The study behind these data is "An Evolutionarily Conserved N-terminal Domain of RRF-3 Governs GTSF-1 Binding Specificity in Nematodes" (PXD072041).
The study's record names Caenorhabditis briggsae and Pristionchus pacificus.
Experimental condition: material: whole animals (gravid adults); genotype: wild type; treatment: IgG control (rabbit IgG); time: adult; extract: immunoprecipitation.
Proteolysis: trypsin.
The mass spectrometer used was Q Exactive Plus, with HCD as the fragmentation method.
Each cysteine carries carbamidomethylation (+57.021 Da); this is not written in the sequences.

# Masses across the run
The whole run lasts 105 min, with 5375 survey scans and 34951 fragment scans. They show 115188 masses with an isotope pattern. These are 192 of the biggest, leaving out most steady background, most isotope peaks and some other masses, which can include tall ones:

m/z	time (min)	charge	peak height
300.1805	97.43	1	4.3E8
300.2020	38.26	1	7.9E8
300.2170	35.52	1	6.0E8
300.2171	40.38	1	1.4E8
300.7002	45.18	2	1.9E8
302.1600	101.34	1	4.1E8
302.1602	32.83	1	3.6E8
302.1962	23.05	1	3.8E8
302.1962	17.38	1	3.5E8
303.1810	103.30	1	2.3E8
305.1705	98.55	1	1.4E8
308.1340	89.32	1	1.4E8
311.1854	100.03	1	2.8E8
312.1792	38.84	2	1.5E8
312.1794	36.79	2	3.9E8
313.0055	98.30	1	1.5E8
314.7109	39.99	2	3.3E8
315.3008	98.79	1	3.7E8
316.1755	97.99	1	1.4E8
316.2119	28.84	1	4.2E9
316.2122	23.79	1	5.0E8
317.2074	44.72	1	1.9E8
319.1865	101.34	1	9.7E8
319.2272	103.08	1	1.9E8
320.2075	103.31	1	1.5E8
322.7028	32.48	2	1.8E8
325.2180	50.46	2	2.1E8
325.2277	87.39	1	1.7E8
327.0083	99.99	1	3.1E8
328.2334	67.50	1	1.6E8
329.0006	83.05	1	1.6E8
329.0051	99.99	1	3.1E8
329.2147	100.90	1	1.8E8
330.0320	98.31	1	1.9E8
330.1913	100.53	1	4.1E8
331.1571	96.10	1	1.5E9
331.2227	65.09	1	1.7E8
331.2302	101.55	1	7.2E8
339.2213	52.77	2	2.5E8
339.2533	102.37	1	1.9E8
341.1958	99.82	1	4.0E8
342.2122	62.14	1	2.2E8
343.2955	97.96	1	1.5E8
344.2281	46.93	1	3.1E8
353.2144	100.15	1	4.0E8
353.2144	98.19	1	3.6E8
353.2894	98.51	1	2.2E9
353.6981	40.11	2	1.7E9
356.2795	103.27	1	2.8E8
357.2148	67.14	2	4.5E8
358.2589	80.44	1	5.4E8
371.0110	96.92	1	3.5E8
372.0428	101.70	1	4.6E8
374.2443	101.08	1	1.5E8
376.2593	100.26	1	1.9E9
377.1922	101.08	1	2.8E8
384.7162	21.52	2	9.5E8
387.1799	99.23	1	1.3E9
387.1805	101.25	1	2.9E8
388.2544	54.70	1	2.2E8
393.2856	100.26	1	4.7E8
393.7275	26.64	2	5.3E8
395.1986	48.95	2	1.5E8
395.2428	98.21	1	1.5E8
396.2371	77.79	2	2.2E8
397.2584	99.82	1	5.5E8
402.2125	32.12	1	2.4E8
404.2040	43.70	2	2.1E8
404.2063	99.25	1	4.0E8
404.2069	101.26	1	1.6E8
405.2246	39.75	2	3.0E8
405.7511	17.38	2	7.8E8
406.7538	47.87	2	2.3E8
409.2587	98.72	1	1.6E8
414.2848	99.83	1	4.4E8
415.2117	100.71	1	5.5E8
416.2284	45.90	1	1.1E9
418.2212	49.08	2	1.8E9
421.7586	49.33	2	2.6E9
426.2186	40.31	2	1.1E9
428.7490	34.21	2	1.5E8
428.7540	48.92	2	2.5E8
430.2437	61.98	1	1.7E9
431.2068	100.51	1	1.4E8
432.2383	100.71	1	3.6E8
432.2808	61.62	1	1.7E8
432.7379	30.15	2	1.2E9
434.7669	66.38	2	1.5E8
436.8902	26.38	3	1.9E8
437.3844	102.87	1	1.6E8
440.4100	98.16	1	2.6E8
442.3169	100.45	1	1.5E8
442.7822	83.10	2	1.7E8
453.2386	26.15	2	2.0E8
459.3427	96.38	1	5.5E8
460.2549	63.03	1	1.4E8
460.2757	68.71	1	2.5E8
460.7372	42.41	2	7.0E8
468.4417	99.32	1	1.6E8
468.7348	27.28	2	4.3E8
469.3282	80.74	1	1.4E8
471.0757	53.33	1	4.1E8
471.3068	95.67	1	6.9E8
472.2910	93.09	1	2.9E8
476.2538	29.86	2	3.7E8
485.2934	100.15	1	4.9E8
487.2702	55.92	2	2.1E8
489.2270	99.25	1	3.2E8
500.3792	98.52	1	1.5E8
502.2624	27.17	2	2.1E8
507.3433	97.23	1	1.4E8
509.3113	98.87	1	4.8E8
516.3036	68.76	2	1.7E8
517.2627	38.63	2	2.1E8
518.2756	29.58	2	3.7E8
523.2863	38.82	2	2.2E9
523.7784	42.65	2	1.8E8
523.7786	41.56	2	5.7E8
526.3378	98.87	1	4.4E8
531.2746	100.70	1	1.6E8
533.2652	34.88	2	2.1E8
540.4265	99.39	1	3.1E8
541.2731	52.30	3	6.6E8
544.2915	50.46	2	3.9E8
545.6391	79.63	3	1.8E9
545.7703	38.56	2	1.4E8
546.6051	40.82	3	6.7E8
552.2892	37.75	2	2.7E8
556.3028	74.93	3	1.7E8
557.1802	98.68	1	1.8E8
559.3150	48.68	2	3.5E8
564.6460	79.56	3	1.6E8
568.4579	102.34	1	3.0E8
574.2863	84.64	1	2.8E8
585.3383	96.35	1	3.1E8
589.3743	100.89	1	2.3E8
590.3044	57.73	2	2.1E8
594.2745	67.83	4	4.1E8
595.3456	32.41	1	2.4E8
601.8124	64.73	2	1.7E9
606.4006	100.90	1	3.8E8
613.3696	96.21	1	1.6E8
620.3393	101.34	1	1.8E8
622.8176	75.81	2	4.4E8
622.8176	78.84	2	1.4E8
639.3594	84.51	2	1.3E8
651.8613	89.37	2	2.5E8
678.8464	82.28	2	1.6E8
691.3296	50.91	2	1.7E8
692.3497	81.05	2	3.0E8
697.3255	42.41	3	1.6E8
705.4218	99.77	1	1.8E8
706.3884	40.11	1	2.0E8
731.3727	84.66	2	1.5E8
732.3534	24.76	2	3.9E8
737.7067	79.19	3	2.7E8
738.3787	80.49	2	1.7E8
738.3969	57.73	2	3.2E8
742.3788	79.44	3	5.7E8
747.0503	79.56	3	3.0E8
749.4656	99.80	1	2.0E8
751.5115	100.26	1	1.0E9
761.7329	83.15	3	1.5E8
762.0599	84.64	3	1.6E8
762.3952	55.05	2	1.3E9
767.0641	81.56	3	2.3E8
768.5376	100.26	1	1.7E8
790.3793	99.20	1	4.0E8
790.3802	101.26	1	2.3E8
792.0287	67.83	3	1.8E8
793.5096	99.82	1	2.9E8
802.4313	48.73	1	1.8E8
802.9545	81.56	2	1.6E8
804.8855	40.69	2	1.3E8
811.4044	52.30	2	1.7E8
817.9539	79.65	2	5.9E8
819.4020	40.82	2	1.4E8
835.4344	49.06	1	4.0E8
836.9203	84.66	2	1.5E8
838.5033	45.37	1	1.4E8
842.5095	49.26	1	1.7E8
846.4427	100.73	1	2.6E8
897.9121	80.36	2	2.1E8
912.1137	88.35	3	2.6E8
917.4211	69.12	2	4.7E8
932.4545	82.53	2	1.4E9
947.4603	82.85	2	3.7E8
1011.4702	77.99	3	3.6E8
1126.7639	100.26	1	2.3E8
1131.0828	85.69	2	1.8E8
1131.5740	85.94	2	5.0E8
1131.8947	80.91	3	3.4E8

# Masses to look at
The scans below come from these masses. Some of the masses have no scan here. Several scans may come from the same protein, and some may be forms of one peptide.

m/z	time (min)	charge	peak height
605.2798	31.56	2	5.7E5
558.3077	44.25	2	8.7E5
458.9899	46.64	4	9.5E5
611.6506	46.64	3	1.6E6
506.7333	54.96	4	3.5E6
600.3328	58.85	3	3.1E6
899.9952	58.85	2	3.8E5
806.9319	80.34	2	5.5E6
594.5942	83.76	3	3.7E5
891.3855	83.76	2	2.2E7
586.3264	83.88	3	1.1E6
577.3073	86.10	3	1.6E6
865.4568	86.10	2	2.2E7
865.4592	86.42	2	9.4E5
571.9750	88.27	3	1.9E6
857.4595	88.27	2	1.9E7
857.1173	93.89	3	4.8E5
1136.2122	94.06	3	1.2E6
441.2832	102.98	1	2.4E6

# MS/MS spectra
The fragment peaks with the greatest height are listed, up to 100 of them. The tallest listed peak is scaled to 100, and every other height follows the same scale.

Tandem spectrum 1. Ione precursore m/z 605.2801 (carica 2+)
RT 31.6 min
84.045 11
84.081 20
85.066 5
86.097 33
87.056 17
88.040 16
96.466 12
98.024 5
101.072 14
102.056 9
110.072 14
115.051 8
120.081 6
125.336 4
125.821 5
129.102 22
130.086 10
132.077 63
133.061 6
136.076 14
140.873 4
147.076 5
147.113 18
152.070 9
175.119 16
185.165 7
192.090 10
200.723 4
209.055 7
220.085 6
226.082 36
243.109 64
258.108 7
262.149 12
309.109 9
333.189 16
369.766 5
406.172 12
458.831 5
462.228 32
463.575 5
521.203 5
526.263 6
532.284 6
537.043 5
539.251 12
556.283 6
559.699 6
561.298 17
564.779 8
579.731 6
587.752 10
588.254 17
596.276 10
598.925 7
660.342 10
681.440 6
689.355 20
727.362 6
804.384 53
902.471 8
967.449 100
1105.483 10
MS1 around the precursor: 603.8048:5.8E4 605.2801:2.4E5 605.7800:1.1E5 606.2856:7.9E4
Matched peaks:
immonium E-18 84.045
a(1) 87.056
immonium D 88.040
immonium Q 101.072
immonium E 102.056
immonium Y 136.076
y(1) 175.119
b(2)-17 226.082
b(2) 243.109
y(2) 262.149
y(3) 333.189
b(3) 406.172
y(4) 462.228
b(4) 521.203
y(9)-18(2+) 539.251
y(5) 561.298
parent-18(2+) 596.276
y(6) 689.355
y(7) 804.384
y(8) 967.449
Leading candidate: NQYDQVEASR
Match confidence: very high, 99%
From: Csn-1 (WBGene00099100, A0A2A6C0F5, Pristionchus pacificus)

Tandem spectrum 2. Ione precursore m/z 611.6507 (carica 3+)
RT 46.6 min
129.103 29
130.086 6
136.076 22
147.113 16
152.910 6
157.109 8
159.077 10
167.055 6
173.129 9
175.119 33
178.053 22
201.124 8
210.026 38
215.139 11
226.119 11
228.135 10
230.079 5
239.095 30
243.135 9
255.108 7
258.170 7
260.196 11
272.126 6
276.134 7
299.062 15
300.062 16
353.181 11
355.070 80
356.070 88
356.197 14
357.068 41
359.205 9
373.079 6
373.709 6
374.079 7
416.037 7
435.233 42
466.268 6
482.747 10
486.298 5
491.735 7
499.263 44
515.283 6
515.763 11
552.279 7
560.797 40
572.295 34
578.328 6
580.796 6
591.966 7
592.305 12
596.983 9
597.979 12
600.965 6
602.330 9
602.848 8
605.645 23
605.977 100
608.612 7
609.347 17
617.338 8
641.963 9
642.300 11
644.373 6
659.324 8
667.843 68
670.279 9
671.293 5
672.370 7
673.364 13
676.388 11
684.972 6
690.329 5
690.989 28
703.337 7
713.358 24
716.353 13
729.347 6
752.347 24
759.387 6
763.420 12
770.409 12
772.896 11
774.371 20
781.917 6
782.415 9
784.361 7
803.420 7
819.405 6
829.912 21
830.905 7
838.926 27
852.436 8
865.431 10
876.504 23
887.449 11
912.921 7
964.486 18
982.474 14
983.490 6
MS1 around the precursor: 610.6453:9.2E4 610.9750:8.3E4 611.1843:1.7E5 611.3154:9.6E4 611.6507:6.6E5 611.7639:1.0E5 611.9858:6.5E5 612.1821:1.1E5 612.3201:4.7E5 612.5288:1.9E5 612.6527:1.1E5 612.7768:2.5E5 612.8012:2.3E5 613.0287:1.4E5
Matched peaks:
immonium Y 136.076
y(1)-18 157.109
y(1) 175.119
b(7)(2+) 435.233
y(8)(2+) 482.747
b(4) 499.263
y(9)-17(2+) 552.279
y(9)(2+) 560.797
parent-18(3+) 605.645
parent-17(3+) 605.977
y(5) 617.338
y(11)(2+) 667.843
b(6) 713.358
b(12)(2+) 716.353
b(13)(2+) 772.896
b(14)(2+) 829.912
y(14)(2+) 838.926
b(7)-17 852.436
y(8) 964.486
Leading candidate: RNLDVDRPSYTNLNR
Match confidence: very high, 99%
From: Splicing factor 3B subunit 4 (WBGene00112300, A0A2A6D3X6, Pristionchus pacificus)

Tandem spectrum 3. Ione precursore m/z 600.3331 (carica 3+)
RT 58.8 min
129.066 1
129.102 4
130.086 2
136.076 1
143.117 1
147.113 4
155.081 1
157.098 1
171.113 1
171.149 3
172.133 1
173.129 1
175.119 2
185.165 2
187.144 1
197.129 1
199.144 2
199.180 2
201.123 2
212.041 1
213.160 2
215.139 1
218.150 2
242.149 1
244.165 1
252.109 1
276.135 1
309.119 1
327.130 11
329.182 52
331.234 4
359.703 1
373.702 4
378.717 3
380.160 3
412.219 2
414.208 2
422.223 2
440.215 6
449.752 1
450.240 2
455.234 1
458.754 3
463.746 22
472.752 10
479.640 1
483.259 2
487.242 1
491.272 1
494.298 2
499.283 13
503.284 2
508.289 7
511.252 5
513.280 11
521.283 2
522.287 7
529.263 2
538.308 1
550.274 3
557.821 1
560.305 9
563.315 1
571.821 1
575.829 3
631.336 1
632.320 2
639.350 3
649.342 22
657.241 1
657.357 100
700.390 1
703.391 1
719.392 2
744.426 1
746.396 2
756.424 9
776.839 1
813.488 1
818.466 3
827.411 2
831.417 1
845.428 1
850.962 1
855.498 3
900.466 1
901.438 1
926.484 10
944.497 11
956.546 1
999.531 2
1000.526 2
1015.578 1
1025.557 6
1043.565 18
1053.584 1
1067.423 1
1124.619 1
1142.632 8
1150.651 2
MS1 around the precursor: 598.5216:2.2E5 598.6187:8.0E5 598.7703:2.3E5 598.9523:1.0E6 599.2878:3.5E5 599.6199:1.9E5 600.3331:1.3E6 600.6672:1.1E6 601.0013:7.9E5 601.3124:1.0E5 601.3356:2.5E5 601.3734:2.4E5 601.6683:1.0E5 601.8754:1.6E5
Matched peaks:
a(2) 129.102
y(1)-17 130.086
internal-GI-28 143.117
y(1) 147.113
internal-PG 155.081
b(2) 157.098
internal-GI 171.113
internal-VV-28 171.149
internal-VP 197.129
internal-VV 199.144
y(2)-17 201.123
y(2) 218.150
internal-NH 252.109
internal-PGGD 327.130
y(7)(2+) 329.182
y(3) 331.234
b(7)(2+) 373.702
y(8)(2+) 378.717
internal-PGGDI 440.215
b(9)-18(2+) 463.746
b(9)(2+) 472.752
internal-PPTVV 494.298
y(5) 503.284
internal-PGGDIA 511.252
b(10)-18(2+) 513.280
b(5) 521.283
b(10)(2+) 522.287
y(6) 560.305
b(11)(2+) 571.821
y(12)(2+) 575.829
b(6)-18 631.336
b(6)-17 632.320
y(7)-18 639.350
b(6) 649.342
y(7) 657.357
b(7) 746.396
y(8) 756.424
y(9) 855.498
b(9)-18 926.484
b(9) 944.497
y(10) 956.546
b(10)-18 1025.557
b(10) 1043.565
b(11)-18 1124.619
b(11) 1142.632
y(12) 1150.651
Leading candidate: VGINHQPPTVVPGGDIAK
Match confidence: very high, 99%
From: a variant or close relative of Splicing factor 3B subunit 4 (WBGene00112300, A0A2A6D3X6, Pristionchus pacificus)

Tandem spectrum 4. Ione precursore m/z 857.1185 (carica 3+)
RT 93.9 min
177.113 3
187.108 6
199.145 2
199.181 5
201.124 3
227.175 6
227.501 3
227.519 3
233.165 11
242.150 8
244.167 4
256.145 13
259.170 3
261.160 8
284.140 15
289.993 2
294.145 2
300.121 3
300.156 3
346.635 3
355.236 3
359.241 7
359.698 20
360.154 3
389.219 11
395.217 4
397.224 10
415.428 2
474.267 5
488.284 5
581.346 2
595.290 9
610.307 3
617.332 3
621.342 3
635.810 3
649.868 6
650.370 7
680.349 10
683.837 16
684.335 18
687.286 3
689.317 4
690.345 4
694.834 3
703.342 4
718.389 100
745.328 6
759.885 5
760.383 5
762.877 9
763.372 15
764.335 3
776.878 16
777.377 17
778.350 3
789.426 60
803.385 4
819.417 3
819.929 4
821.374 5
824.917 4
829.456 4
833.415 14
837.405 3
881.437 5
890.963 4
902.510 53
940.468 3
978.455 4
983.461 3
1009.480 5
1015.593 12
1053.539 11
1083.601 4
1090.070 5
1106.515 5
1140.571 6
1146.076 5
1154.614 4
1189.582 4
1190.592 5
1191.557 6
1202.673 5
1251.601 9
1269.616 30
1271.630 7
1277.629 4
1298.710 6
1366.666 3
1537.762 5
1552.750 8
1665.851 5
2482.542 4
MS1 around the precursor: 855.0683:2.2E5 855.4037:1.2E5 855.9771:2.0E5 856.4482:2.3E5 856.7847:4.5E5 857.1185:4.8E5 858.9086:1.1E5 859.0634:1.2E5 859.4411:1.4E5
Matched peaks:
internal-LL-28 199.181
internal-LS 201.124
internal-LL 227.175
a(2) 233.165
internal-LQ 242.150
internal-PW-28 256.145
b(2) 261.160
internal-PW 284.140
internal-VEA 300.156
y(3) 359.241
y(6)(2+) 359.698
internal-PFD 360.154
b(3) 389.219
y(7)(2+) 395.217
internal-PWL 397.224
y(4) 474.267
b(4) 488.284
internal-PWLLA 581.346
b(5) 617.332
y(5) 621.342
y(11)(2+) 649.868
y(11)(2+) isotope 650.370
b(12)(2+) 683.837
b(12)(2+) isotope 684.335
y(6) 718.389
b(13)(2+) 776.878
b(13)(2+) isotope 777.377
y(7) 789.426
b(7) 803.385
b(14)(2+) 833.415
b(15)-17(2+) 881.437
y(8) 902.510
y(9) 1015.593
b(9) 1053.539
y(19)(2+) 1090.070
b(10) 1140.571
b(11)-18 1251.601
b(11) 1269.616
b(12) 1366.666
b(13) 1552.750
Leading candidate: FLQVEADHLSEPWLLAPFDIAR at M+2
Match confidence: very high, 99%
From: Csn-1 (WBGene00099100, A0A2A6C0F5, Pristionchus pacificus)

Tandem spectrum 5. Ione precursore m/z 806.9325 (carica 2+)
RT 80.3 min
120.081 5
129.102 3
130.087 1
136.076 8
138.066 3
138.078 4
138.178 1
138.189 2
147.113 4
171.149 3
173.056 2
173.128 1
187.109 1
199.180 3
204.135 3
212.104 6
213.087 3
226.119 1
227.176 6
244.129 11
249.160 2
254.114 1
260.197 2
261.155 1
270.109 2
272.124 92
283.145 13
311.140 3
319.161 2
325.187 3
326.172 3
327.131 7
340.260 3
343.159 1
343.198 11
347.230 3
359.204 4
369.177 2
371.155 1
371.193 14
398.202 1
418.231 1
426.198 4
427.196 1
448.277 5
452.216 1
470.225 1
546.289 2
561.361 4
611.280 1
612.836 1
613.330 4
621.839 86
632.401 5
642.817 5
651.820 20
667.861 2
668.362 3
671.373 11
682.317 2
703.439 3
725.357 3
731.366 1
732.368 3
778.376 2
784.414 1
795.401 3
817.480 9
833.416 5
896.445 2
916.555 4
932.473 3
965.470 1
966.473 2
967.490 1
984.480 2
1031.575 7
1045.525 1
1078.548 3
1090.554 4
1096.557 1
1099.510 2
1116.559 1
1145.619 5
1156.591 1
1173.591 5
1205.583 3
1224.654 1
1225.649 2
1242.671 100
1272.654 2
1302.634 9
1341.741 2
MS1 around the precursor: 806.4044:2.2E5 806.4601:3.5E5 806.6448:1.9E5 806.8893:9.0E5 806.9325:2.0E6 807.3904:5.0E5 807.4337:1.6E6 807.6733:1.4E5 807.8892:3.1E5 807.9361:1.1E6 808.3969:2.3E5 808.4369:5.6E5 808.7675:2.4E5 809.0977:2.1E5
Matched peaks:
y(1)-18 129.102
y(1)-17 130.087
y(1) 147.113
b(2) 173.056
internal-PN 212.104
a(3) 244.129
b(3)-18 254.114
y(2) 260.197
b(3) 272.124
internal-PND 327.131
a(4) 343.198
y(3) 347.230
b(4) 371.193
internal-VPND 426.198
y(4) 448.277
y(5) 561.361
internal-PNDVNA 611.280
y(12)-18(2+) 612.836
y(12)-17(2+) 613.330
y(12)(2+) 621.839
y(6) 632.401
y(13)(2+) 671.373
y(7) 703.439
b(8)-18 778.376
y(8) 817.480
y(9) 916.555
y(10) 1031.575
y(11) 1145.619
y(12)-18 1224.654
y(12)-17 1225.649
y(12) 1242.671
y(13) 1341.741
Leading candidate: GDVVPNDVNAAITSIK
Match confidence: very high, 99%
From: a variant or close relative of Splicing factor 3B subunit 4 (WBGene00112300, A0A2A6D3X6, Pristionchus pacificus)

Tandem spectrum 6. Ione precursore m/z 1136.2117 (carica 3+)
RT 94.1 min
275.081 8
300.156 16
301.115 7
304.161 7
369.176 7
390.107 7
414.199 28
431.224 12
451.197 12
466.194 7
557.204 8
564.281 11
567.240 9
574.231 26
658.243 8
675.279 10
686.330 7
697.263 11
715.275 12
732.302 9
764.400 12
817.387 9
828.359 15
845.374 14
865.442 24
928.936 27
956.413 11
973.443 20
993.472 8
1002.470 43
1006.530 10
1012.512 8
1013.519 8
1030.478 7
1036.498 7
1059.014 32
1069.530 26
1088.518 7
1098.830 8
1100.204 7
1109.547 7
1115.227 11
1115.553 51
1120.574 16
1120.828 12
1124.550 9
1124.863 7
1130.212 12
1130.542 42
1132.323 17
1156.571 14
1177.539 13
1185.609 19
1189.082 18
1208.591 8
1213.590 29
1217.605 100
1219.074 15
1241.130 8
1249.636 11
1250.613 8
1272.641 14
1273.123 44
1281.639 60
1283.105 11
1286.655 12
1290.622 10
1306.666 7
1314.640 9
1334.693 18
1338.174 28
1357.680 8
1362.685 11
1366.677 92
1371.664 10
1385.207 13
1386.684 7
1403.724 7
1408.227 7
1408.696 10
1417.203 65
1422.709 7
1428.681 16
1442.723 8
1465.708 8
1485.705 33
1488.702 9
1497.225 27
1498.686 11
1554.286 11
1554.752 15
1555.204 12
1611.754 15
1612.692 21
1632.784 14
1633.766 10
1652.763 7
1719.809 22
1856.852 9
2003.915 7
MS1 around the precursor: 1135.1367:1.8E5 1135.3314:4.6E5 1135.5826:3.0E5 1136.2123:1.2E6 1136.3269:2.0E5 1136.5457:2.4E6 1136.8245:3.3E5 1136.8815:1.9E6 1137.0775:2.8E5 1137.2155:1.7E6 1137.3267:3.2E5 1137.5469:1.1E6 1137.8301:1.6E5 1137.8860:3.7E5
Matched peaks:
internal-NC 275.081
b(3) 300.156
internal-ADN 301.115
y(2) 304.161
internal-DNC 390.107
b(4) 414.199
y(3) 451.197
b(5)-17 557.204
y(4) 564.281
b(5) 574.231
b(6)-17 658.243
b(6) 675.279
y(13)(2+) 686.330
b(7)-17 715.275
b(7) 732.302
y(6) 764.400
a(8) 817.387
b(8)-17 828.359
b(8) 845.374
y(7) 865.442
y(18)(2+) 928.936
b(9)-17 956.413
b(9) 973.443
y(19)-18(2+) 993.472
y(19)(2+) 1002.470
y(8) 1012.512
y(8) isotope 1013.519
b(10) 1030.478
y(29)(3+) 1036.498
y(20)(2+) 1059.014
y(9) 1069.530
b(21)-18(2+) 1088.518
y(21)(2+) 1115.553
parent-18(3+) 1130.212
parent-17(3+) 1130.542
y(10) 1156.571
b(11) 1177.539
y(23)-64(2+) 1185.609
y(22)(2+) 1189.082
y(23)-18(2+) 1208.591
y(11) 1213.590
y(23)(2+) 1217.605
y(24)-64(2+) 1249.636
y(24)-18(2+) 1272.641
y(24)-17(2+) 1273.123
y(24)(2+) 1281.639
b(12) 1290.622
y(12) 1314.640
y(25)(2+) 1338.174
y(26)-18(2+) 1357.680
y(26)(2+) 1366.677
y(13) 1371.664
y(27)-64(2+) 1385.207
b(13)-17 1386.684
y(27)-17(2+) 1408.696
y(27)(2+) 1417.203
y(14) 1428.681
y(15) 1485.705
y(28)-17(2+) 1488.702
y(28)(2+) 1497.225
y(30)(2+) 1611.754
y(16) 1632.784
y(17) 1719.809
y(18) 1856.852
y(19) 2003.915
Leading candidate: LADNCTGLQGFLIFHSFGGGTGSGFTSLLM[Oxidation]ER
Match confidence: very high, 99%
From: Splicing factor 3B subunit 4 (WBGene00112300, A0A2A6D3X6, Pristionchus pacificus)

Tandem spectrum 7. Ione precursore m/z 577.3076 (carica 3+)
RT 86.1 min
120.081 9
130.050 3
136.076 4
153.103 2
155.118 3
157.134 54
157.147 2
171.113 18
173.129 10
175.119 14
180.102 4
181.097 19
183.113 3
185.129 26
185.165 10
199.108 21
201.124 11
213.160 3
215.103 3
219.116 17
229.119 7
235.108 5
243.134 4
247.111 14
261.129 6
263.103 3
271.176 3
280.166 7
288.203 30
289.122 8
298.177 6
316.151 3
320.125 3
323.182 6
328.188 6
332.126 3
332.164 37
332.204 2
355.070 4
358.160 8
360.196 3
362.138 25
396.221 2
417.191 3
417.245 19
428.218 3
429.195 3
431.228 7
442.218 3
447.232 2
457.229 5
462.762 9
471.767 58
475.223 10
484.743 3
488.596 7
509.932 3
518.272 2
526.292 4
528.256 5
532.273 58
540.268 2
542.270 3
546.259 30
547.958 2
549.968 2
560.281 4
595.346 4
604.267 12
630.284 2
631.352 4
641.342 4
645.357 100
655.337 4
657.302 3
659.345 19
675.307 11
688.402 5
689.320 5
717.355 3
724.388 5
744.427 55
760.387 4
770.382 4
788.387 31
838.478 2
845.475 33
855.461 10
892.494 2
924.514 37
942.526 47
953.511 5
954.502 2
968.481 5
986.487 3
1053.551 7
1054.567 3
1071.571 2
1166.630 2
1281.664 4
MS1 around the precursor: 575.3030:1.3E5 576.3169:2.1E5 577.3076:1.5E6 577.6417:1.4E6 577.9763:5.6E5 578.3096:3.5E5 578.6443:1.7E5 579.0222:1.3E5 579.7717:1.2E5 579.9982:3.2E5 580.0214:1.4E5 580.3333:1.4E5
Matched peaks:
a(2) 157.134
internal-PT-28 171.113
internal-TV-28 173.129
y(1) 175.119
internal-PT-18 181.097
internal-TV-18 183.113
b(2) 185.129
internal-VI-28 185.165
internal-PT 199.108
internal-TV 201.124
internal-VI 213.160
internal-VD 215.103
internal-M[Oxidation]V-28 219.116
internal-DL 229.119
internal-LE 243.134
internal-M[Oxidation]V 247.111
internal-IM[Oxidation] 261.129
y(2)-17 271.176
internal-PTV-18 280.166
y(2) 288.203
internal-PTV 298.177
y(5)(2+) 323.182
internal-VDL 328.188
b(3) 332.164
internal-DLE 358.160
internal-IM[Oxidation]V 360.196
internal-M[Oxidation]VD 362.138
y(3) 417.245
b(4) 431.228
internal-VDLE 457.229
y(8)-18(2+) 462.762
y(8)(2+) 471.767
internal-IM[Oxidation]VD 475.223
y(4) 532.273
b(5) 546.259
b(6)-64 595.346
a(6) 631.352
y(5) 645.357
b(6) 659.345
b(7)-64 724.388
y(6) 744.427
a(7) 760.387
b(7)-18 770.382
b(7) 788.387
y(7) 845.475
y(8)-18 924.514
y(8) 942.526
b(9)-18 968.481
b(9) 986.487
y(9)-18 1053.551
y(9) 1071.571
y(11)-18 1281.664
Leading candidate: AIM[Oxidation]VDLEPTVIDEIR
Match confidence: very high, 99%
From: Splicing factor 3B subunit 4 (WBGene00112300, A0A2A6D3X6, Pristionchus pacificus)

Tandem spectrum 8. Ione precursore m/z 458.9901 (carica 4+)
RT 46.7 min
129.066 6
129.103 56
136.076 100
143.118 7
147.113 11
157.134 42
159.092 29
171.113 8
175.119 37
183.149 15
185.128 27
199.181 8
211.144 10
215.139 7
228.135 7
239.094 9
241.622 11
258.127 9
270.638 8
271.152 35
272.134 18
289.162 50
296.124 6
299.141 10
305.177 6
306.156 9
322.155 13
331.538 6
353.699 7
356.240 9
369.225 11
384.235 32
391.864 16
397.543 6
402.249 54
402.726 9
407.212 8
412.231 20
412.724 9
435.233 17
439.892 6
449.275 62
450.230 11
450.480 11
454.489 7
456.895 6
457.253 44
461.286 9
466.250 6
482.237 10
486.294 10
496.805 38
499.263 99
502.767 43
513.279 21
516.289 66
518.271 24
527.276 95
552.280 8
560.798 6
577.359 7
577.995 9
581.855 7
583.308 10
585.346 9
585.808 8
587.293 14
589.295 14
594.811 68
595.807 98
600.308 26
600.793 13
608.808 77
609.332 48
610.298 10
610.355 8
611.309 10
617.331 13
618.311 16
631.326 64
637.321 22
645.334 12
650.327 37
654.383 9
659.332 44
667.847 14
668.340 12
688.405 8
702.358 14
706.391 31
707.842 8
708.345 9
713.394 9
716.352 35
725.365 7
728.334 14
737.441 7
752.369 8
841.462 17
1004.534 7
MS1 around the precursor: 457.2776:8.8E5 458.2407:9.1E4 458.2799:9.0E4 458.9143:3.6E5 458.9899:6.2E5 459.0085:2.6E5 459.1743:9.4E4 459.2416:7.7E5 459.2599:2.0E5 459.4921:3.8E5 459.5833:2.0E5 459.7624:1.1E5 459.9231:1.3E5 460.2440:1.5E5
Same neutral mass as scan 2, at another charge and at about the same time. The peaks in common include that scan's b(4), b(7)(2+), b(12)(2+), y(1), y(5), y(9)(2+) and y(11)(2+).
Matched peaks:
immonium Y 136.076
y(1) 175.119
internal-NL 228.135
b(4)-17(2+) 241.622
b(2) 271.152
y(2)-17 272.134
y(2) 289.162
a(3) 356.240
b(3) 384.235
y(3) 402.249
b(7)(2+) 435.233
b(11)(3+) 439.892
parent-18(4+) 454.489
b(4)-17 482.237
b(4) 499.263
y(4) 516.289
b(9)-18(2+) 518.271
b(9)(2+) 527.276
y(9)-17(2+) 552.280
y(9)(2+) 560.798
y(5)-17 600.308
b(10)(2+) 608.808
y(5) 617.331
y(10)(2+) 618.311
b(11)-18(2+) 650.327
b(11)(2+) 659.332
y(11)(2+) 667.847
b(12)-17(2+) 707.842
b(12)-17(2+) isotope 708.345
b(12)(2+) 716.352
y(12)(2+) 725.365
Leading candidate: RNLDVDRPSYTNLNR
Match confidence: very high, 99%
From: Splicing factor 3B subunit 4 (WBGene00112300, A0A2A6D3X6, Pristionchus pacificus)

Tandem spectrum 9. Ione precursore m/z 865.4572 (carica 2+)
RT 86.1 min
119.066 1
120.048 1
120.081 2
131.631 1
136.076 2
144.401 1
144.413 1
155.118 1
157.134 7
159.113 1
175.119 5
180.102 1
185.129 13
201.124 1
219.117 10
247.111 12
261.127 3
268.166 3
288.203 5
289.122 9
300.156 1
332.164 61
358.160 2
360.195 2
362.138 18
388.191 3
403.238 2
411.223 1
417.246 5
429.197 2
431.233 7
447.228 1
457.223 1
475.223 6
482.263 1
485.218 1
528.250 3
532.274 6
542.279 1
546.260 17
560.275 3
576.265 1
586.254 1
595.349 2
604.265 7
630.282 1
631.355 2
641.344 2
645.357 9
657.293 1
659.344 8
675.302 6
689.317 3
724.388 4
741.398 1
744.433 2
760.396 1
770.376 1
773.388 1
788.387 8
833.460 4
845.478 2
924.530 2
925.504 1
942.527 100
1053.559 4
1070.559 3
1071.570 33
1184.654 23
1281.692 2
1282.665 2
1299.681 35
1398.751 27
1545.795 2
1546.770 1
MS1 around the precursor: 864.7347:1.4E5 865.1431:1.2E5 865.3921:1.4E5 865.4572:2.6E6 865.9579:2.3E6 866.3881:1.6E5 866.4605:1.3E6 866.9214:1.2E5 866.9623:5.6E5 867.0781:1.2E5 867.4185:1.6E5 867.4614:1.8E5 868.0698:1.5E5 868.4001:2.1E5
Same neutral mass as scan 7, in a different charge state and at about the same time. Shared peaks include scan 7's y(2), y(3), y(4), y(5), y(6), y(7), y(8) and y(9).
Matched peaks:
a(2) 157.134
y(1) 175.119
b(2) 185.129
internal-TV 201.124
internal-M[Oxidation]V-28 219.117
internal-M[Oxidation]V 247.111
internal-IM[Oxidation] 261.127
b(3)-64 268.166
y(2) 288.203
b(3) 332.164
internal-DLE 358.160
internal-IM[Oxidation]V 360.195
internal-M[Oxidation]VD 362.138
a(4) 403.238
y(3) 417.246
b(4) 431.233
internal-IM[Oxidation]VD 475.223
b(5)-64 482.263
b(5)-18 528.250
y(4) 532.274
b(5) 546.260
b(6)-64 595.349
y(5) 645.357
b(6) 659.344
b(7)-64 724.388
y(6) 744.433
a(7) 760.396
b(7)-18 770.376
b(7) 788.387
parent-64(2+) 833.460
y(7) 845.478
y(8)-17 925.504
y(8) 942.527
y(9)-18 1053.559
y(9) 1071.570
y(10) 1184.654
y(11)-17 1282.665
y(11) 1299.681
y(12) 1398.751
y(13) 1545.795
Leading candidate: AIM[Oxidation]VDLEPTVIDEIR
Match confidence: very high, 99%
From: Splicing factor 3B subunit 4 (WBGene00112300, A0A2A6D3X6, Pristionchus pacificus)

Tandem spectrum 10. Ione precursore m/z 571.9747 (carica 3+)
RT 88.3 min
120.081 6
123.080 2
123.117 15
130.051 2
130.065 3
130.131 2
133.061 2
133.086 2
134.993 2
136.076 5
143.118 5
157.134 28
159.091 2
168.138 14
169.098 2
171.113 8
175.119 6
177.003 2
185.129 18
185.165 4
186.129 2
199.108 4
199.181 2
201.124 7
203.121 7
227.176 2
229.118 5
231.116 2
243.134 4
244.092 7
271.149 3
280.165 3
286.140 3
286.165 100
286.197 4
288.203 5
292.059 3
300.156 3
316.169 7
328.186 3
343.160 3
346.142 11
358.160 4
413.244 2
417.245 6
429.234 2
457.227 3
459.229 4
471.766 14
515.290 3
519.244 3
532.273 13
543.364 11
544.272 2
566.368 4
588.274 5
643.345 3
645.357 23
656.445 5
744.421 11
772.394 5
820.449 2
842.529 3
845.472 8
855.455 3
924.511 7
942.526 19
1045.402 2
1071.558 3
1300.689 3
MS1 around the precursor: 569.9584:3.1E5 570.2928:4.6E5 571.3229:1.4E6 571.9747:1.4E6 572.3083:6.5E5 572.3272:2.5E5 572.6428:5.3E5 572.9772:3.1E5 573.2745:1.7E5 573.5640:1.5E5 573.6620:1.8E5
Compared with scan 9, this peptide measures about 16.00 Da lighter. Shared peaks include scan 9's y(2), y(3), y(4), y(5), y(6), y(7), y(8) and y(9). Shifted by that mass: that scan's b(3) to 316.169, b(6) to 643.345, b(7) to 772.394.
Matched peaks:
a(2) 157.134
y(1) 175.119
b(2) 185.129
y(2) 288.203
b(3) 316.169
internal-VDL 328.186
internal-MVD 346.142
internal-DLE 358.160
y(3) 417.245
internal-TVID 429.234
internal-VDLE 457.227
internal-IMVD 459.229
y(8)(2+) 471.766
y(4) 532.273
b(6) 643.345
y(5) 645.357
y(6) 744.421
b(7) 772.394
y(7) 845.472
y(8)-18 924.511
y(8) 942.526
y(9) 1071.558
Leading candidate: AIMVDLEPTVIDEIR
Match confidence: very high, 99%
From: Splicing factor 3B subunit 4 (WBGene00112300, A0A2A6D3X6, Pristionchus pacificus)

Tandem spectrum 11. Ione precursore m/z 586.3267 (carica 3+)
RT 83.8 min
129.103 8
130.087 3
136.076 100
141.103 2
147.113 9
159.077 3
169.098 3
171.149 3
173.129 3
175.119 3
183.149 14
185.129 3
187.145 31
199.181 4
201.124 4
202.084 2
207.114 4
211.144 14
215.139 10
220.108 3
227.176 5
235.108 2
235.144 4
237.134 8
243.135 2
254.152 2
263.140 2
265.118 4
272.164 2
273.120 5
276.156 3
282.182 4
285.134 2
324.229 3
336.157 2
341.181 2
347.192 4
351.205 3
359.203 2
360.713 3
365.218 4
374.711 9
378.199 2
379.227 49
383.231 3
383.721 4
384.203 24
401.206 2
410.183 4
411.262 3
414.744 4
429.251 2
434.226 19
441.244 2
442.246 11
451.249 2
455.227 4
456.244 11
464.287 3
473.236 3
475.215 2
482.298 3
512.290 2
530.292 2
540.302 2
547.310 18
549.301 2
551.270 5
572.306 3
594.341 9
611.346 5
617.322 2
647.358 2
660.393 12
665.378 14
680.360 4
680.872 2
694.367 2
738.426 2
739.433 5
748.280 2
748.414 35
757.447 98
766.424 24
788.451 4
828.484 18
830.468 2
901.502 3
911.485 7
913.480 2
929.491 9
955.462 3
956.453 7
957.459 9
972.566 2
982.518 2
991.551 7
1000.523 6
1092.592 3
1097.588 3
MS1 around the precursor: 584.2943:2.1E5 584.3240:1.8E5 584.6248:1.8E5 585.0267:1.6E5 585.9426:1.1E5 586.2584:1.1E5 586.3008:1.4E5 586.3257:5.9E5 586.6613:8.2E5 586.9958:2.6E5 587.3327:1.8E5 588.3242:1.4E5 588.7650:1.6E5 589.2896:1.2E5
Matched peaks:
y(1)-18 129.103
y(1)-17 130.087
immonium Y 136.076
internal-AP-28 141.103
y(1) 147.113
internal-SA 159.077
internal-AP 169.098
internal-IS-28 173.129
internal-PL-28 183.149
internal-LA 185.129
internal-LI-28 199.181
internal-IS 201.124
internal-YA-28 207.114
internal-PL 211.144
internal-LI 227.176
internal-YA 235.108
b(2) 237.134
internal-TY 265.118
y(2) 276.156
internal-PLA 282.182
internal-HF 285.134
internal-PLI 324.229
internal-ATY 336.157
y(3) 347.192
b(7)-18(2+) 374.711
y(7)(2+) 379.227
internal-PLAT 383.231
b(7)(2+) 383.721
b(3) 384.203
internal-ISAE 401.206
internal-PLIS 411.262
y(8)(2+) 414.744
internal-FPLA 429.251
y(4) 434.226
b(8)-18(2+) 456.244
internal-PLISA 482.298
y(5) 547.310
b(10)(2+) 549.301
b(5) 594.341
internal-PLISAE 611.346
y(6) 660.393
b(6) 665.378
y(7)-18 739.433
b(7)-18 748.414
y(7) 757.447
b(7) 766.424
y(8) 828.484
b(8)-18 911.485
b(8) 929.491
b(9)-18 982.518
y(9) 991.551
b(9) 1000.523
y(10) 1092.592
b(10) 1097.588
Leading candidate: VHFPLATYAPLISAEK
Match confidence: very high, 99%
From: a variant or close relative of Splicing factor 3B subunit 4 (WBGene00112300, A0A2A6D3X6, Pristionchus pacificus)

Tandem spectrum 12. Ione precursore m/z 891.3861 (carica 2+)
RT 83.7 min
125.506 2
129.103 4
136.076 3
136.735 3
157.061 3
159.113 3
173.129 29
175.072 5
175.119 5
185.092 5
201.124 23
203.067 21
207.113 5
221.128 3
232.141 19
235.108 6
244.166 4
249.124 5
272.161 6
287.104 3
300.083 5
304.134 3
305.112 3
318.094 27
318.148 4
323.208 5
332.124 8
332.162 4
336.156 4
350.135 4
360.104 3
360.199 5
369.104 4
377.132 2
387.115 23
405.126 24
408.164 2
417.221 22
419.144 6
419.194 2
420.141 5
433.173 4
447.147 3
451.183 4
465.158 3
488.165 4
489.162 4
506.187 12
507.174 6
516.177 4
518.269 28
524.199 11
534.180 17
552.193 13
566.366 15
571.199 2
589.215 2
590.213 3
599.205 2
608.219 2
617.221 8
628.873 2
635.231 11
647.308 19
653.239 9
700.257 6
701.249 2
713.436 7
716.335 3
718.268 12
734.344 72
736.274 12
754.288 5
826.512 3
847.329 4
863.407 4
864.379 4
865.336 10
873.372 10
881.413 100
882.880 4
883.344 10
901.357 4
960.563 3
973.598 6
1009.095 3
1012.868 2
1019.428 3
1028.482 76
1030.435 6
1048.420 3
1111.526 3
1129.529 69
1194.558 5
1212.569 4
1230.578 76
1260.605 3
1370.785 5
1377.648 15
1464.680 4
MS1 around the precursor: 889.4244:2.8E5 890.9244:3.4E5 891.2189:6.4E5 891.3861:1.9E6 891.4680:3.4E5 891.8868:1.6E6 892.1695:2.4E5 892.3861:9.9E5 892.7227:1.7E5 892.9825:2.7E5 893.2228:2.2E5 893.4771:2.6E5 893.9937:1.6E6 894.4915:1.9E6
Matched peaks:
a(2) 175.072
y(1) 175.119
b(2) 203.067
internal-SF-28 207.113
internal-FT-28 221.128
y(2) 232.141
internal-SF 235.108
internal-FT 249.124
b(3)-18 300.083
b(3) 318.094
internal-DSF-18 332.124
internal-SFT 336.156
internal-DSF 350.135
y(3) 360.199
a(4) 377.132
b(4)-18 387.115
b(4) 405.126
y(4) 417.221
internal-DSFT 451.183
y(5) 518.269
a(5) 524.199
b(5)-18 534.180
b(5) 552.193
b(6)-18 635.231
y(6) 647.308
b(6) 653.239
y(7)-18 716.335
y(7) 734.344
b(7)-18 736.274
b(7) 754.288
y(8)-18 863.407
y(8)-17 864.379
y(8) 881.413
parent-17(2+) 882.880
b(8)-18 883.344
b(8) 901.357
y(9) 1028.482
b(9) 1048.420
y(10)-18 1111.526
y(10) 1129.529
y(11)-18 1212.569
y(11) 1230.578
y(12) 1377.648
y(13) 1464.680
Leading candidate: SDDSFTTFFSETGQGR
Match confidence: very high, 99%
From: Splicing factor 3B subunit 4 (WBGene00112300, A0A2A6D3X6, Pristionchus pacificus)

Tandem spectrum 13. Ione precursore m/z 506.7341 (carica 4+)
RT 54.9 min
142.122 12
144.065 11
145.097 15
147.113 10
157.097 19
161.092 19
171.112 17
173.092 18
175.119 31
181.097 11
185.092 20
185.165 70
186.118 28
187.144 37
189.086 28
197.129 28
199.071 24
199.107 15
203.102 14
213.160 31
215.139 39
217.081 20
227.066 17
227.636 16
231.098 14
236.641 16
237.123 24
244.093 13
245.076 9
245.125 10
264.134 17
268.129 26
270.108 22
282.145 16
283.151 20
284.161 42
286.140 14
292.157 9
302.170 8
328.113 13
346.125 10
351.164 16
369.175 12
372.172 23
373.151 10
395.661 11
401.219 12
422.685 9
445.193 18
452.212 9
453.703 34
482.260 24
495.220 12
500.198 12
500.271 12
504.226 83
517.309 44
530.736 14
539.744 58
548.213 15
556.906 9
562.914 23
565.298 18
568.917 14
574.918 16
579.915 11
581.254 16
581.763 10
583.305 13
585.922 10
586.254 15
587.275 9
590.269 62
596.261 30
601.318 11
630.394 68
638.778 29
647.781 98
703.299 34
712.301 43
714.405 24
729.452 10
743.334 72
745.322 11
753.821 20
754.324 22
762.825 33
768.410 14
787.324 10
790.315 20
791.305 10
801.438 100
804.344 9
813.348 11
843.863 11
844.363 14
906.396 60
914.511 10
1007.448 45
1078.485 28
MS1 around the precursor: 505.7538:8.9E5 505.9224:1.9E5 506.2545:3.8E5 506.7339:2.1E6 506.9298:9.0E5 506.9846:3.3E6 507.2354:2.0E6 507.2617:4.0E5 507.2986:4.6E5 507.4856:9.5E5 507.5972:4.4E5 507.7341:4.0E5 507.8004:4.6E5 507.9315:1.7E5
Matched peaks: -
Leading candidate: no peptide assigned

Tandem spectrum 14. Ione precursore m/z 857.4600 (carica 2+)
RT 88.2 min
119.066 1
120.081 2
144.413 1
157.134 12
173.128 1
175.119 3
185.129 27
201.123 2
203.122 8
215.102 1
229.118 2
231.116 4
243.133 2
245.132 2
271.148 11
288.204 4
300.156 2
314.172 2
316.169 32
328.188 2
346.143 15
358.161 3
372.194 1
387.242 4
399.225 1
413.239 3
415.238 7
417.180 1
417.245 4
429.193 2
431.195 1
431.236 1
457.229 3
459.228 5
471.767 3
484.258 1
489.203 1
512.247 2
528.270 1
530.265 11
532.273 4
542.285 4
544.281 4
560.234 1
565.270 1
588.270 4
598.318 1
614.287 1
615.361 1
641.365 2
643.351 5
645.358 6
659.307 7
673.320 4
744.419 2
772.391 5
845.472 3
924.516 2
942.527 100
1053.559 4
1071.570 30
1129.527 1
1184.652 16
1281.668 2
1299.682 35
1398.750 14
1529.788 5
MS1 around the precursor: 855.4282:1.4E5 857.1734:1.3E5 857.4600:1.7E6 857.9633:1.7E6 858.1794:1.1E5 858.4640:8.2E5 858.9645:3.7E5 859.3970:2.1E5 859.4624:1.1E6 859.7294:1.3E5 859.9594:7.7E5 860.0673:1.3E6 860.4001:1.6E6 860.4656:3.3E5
The same neutral mass as scan 10, in a different charge state and at about the same time. The peaks in common include scan 10's y(3), y(4), y(5), y(6), y(7), y(8), y(8)(2+) and y(9).
Matched peaks:
a(2) 157.134
internal-TV-28 173.128
y(1) 175.119
b(2) 185.129
internal-TV 201.123
internal-MV-28 203.122
internal-VD 215.102
internal-DL 229.118
internal-MV 231.116
internal-LE 243.133
internal-IM 245.132
y(2) 288.204
b(3) 316.169
internal-VDL 328.188
internal-MVD 346.143
internal-DLE 358.161
a(4) 387.242
b(4) 415.238
y(3) 417.245
internal-VDLE 457.229
internal-IMVD 459.228
y(8)(2+) 471.767
b(5) 530.265
y(4) 532.273
b(6) 643.351
y(5) 645.358
y(6) 744.419
b(7) 772.391
y(7) 845.472
y(8)-18 924.516
y(8) 942.527
y(9)-18 1053.559
y(9) 1071.570
y(10) 1184.652
y(11)-18 1281.668
y(11) 1299.682
y(12) 1398.750
y(13) 1529.788
Leading candidate: AIMVDLEPTVIDEIR
Match confidence: very high, 99%
From: Splicing factor 3B subunit 4 (WBGene00112300, A0A2A6D3X6, Pristionchus pacificus)

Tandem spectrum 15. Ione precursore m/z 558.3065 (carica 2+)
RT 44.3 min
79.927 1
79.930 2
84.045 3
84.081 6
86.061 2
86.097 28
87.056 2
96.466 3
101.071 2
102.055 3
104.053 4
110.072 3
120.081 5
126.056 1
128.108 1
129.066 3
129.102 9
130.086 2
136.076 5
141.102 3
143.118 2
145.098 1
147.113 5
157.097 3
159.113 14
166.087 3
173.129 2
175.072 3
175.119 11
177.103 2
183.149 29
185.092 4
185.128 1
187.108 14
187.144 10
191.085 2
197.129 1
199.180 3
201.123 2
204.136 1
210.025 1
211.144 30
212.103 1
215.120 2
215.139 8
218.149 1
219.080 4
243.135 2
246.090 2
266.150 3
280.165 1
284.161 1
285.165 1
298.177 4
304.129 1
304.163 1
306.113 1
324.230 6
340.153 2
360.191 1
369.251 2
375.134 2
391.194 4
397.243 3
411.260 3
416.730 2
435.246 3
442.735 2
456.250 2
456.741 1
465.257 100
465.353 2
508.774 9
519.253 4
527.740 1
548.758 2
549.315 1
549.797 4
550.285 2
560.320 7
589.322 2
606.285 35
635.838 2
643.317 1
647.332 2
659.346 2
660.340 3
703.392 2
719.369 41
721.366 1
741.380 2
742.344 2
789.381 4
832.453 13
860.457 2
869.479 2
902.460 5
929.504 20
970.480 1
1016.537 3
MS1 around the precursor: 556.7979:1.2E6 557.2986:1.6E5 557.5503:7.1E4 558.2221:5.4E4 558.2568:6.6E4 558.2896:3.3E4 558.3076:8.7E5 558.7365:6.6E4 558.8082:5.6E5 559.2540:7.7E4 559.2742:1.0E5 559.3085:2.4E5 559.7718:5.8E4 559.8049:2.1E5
Matched peaks:
immonium E-18 84.045
immonium L/I 86.097
immonium Q 101.071
immonium E 102.055
internal-SP-28 157.097
a(2) 159.113
internal-IS-28 173.129
y(1) 175.119
internal-PL-28 183.149
internal-SP 185.092
b(2) 187.108
internal-IS 201.123
internal-PL 211.144
b(3)-18 266.150
internal-SPL-18 280.165
b(3) 284.161
internal-SPL 298.177
y(2) 304.163
internal-PLI 324.230
y(6)(2+) 360.191
a(4) 369.251
y(3) 391.194
b(4) 397.243
internal-SPLI 411.260
y(7)(2+) 416.730
y(8)-18(2+) 456.250
y(8)-17(2+) 456.741
y(8)(2+) 465.257
y(9)(2+) 508.774
y(4) 519.253
parent-17(2+) 549.797
y(5) 606.285
y(6) 719.369
y(7) 832.453
y(8) 929.504
y(9) 1016.537
Leading candidate: VSPLISQSER
Match confidence: very high, 99%
From: Csn-1 (WBGene00099100, A0A2A6C0F5, Pristionchus pacificus)

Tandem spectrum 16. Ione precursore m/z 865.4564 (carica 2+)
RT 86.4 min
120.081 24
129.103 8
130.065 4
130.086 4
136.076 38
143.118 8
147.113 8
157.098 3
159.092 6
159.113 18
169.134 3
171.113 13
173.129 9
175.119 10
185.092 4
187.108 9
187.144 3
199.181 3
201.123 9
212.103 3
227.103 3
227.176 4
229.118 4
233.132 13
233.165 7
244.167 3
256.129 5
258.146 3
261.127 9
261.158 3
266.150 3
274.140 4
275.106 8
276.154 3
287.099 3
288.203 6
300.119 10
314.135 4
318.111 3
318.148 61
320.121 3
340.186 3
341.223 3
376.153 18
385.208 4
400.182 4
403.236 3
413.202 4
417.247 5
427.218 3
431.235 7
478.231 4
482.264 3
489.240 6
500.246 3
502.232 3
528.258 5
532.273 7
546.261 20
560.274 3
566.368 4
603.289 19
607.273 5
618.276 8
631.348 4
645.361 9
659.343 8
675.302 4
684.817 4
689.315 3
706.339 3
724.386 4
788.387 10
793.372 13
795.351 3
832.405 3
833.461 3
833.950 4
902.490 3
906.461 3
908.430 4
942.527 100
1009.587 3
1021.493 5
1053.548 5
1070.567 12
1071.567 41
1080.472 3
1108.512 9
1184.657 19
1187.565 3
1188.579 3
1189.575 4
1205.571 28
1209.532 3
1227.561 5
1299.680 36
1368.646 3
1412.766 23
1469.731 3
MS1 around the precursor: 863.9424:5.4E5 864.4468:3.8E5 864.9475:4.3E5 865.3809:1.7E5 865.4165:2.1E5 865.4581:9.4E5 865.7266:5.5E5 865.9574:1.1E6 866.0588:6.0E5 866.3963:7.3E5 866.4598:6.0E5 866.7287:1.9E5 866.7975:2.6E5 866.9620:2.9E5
The same precursor as scan 9 and at about the same time. Recurring here: that scan's y(2), y(3), y(4), y(5), y(8), y(9), y(10) and y(11).
Matched peaks:
y(1) 175.119
y(2) 288.203
internal-LEP 340.186
a(4) 403.236
y(3) 417.247
internal-EPTV 427.218
b(4) 431.235
b(5)-64 482.264
y(4) 532.273
b(5) 546.261
a(6) 631.348
y(5) 645.361
b(6) 659.343
b(7)-64 724.386
b(7) 788.387
parent-64(2+) 833.461
y(8) 942.527
y(9)-18 1053.548
y(9) 1071.567
y(10) 1184.657
y(11) 1299.680
Leading candidate: AIM[Oxidation]VDLEPTVIDEIR
Match confidence: very high, 99%
From: Splicing factor 3B subunit 4 (WBGene00112300, A0A2A6D3X6, Pristionchus pacificus)

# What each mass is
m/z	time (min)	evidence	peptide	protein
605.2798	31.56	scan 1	NQYDQVEASR	Csn-1 (A0A2A6C0F5)
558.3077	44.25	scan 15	VSPLISQSER	Csn-1 (A0A2A6C0F5)
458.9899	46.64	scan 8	RNLDVDRPSYTNLNR	Splicing factor 3B subunit 4 (A0A2A6D3X6)
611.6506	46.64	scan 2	RNLDVDRPSYTNLNR	Splicing factor 3B subunit 4 (A0A2A6D3X6)
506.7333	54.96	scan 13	unknown	-
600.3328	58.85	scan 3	VGINHQPPTVVPGGDIAK	a variant or close relative of Splicing factor 3B subunit 4 (A0A2A6D3X6)
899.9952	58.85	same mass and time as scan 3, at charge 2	VGINHQPPTVVPGGDIAK	a variant or close relative of Splicing factor 3B subunit 4 (A0A2A6D3X6)
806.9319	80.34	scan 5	GDVVPNDVNAAITSIK	a variant or close relative of Splicing factor 3B subunit 4 (A0A2A6D3X6)
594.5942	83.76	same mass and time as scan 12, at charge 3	SDDSFTTFFSETGQGR	Splicing factor 3B subunit 4 (A0A2A6D3X6)
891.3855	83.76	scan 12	SDDSFTTFFSETGQGR	Splicing factor 3B subunit 4 (A0A2A6D3X6)
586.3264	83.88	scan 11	VHFPLATYAPLISAEK	a variant or close relative of Splicing factor 3B subunit 4 (A0A2A6D3X6)
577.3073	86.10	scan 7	AIM[Oxidation]VDLEPTVIDEIR	Splicing factor 3B subunit 4 (A0A2A6D3X6)
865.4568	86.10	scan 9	AIM[Oxidation]VDLEPTVIDEIR	Splicing factor 3B subunit 4 (A0A2A6D3X6)
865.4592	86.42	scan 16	AIM[Oxidation]VDLEPTVIDEIR	Splicing factor 3B subunit 4 (A0A2A6D3X6)
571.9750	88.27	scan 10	AIMVDLEPTVIDEIR	Splicing factor 3B subunit 4 (A0A2A6D3X6)
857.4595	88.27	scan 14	AIMVDLEPTVIDEIR	Splicing factor 3B subunit 4 (A0A2A6D3X6)
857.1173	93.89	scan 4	FLQVEADHLSEPWLLAPFDIAR at M+2	Csn-1 (A0A2A6C0F5)
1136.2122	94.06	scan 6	LADNCTGLQGFLIFHSFGGGTGSGFTSLLM[Oxidation]ER	Splicing factor 3B subunit 4 (A0A2A6D3X6)
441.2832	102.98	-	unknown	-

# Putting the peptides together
- Scans 1, 4 and 15: 3 peptides of Csn-1 (WBGene00099100, A0A2A6C0F5, Pristionchus pacificus). These scans cover residues 406-415, 437-446 and 481-502 of its 827 residues.
- Scans 2, 3, 5, 6, 7, 8, 9, 10, 11, 12, 14 and 16: 7 peptides of Splicing factor 3B subunit 4 (WBGene00112300, A0A2A6D3X6, Pristionchus pacificus) or of its close relatives.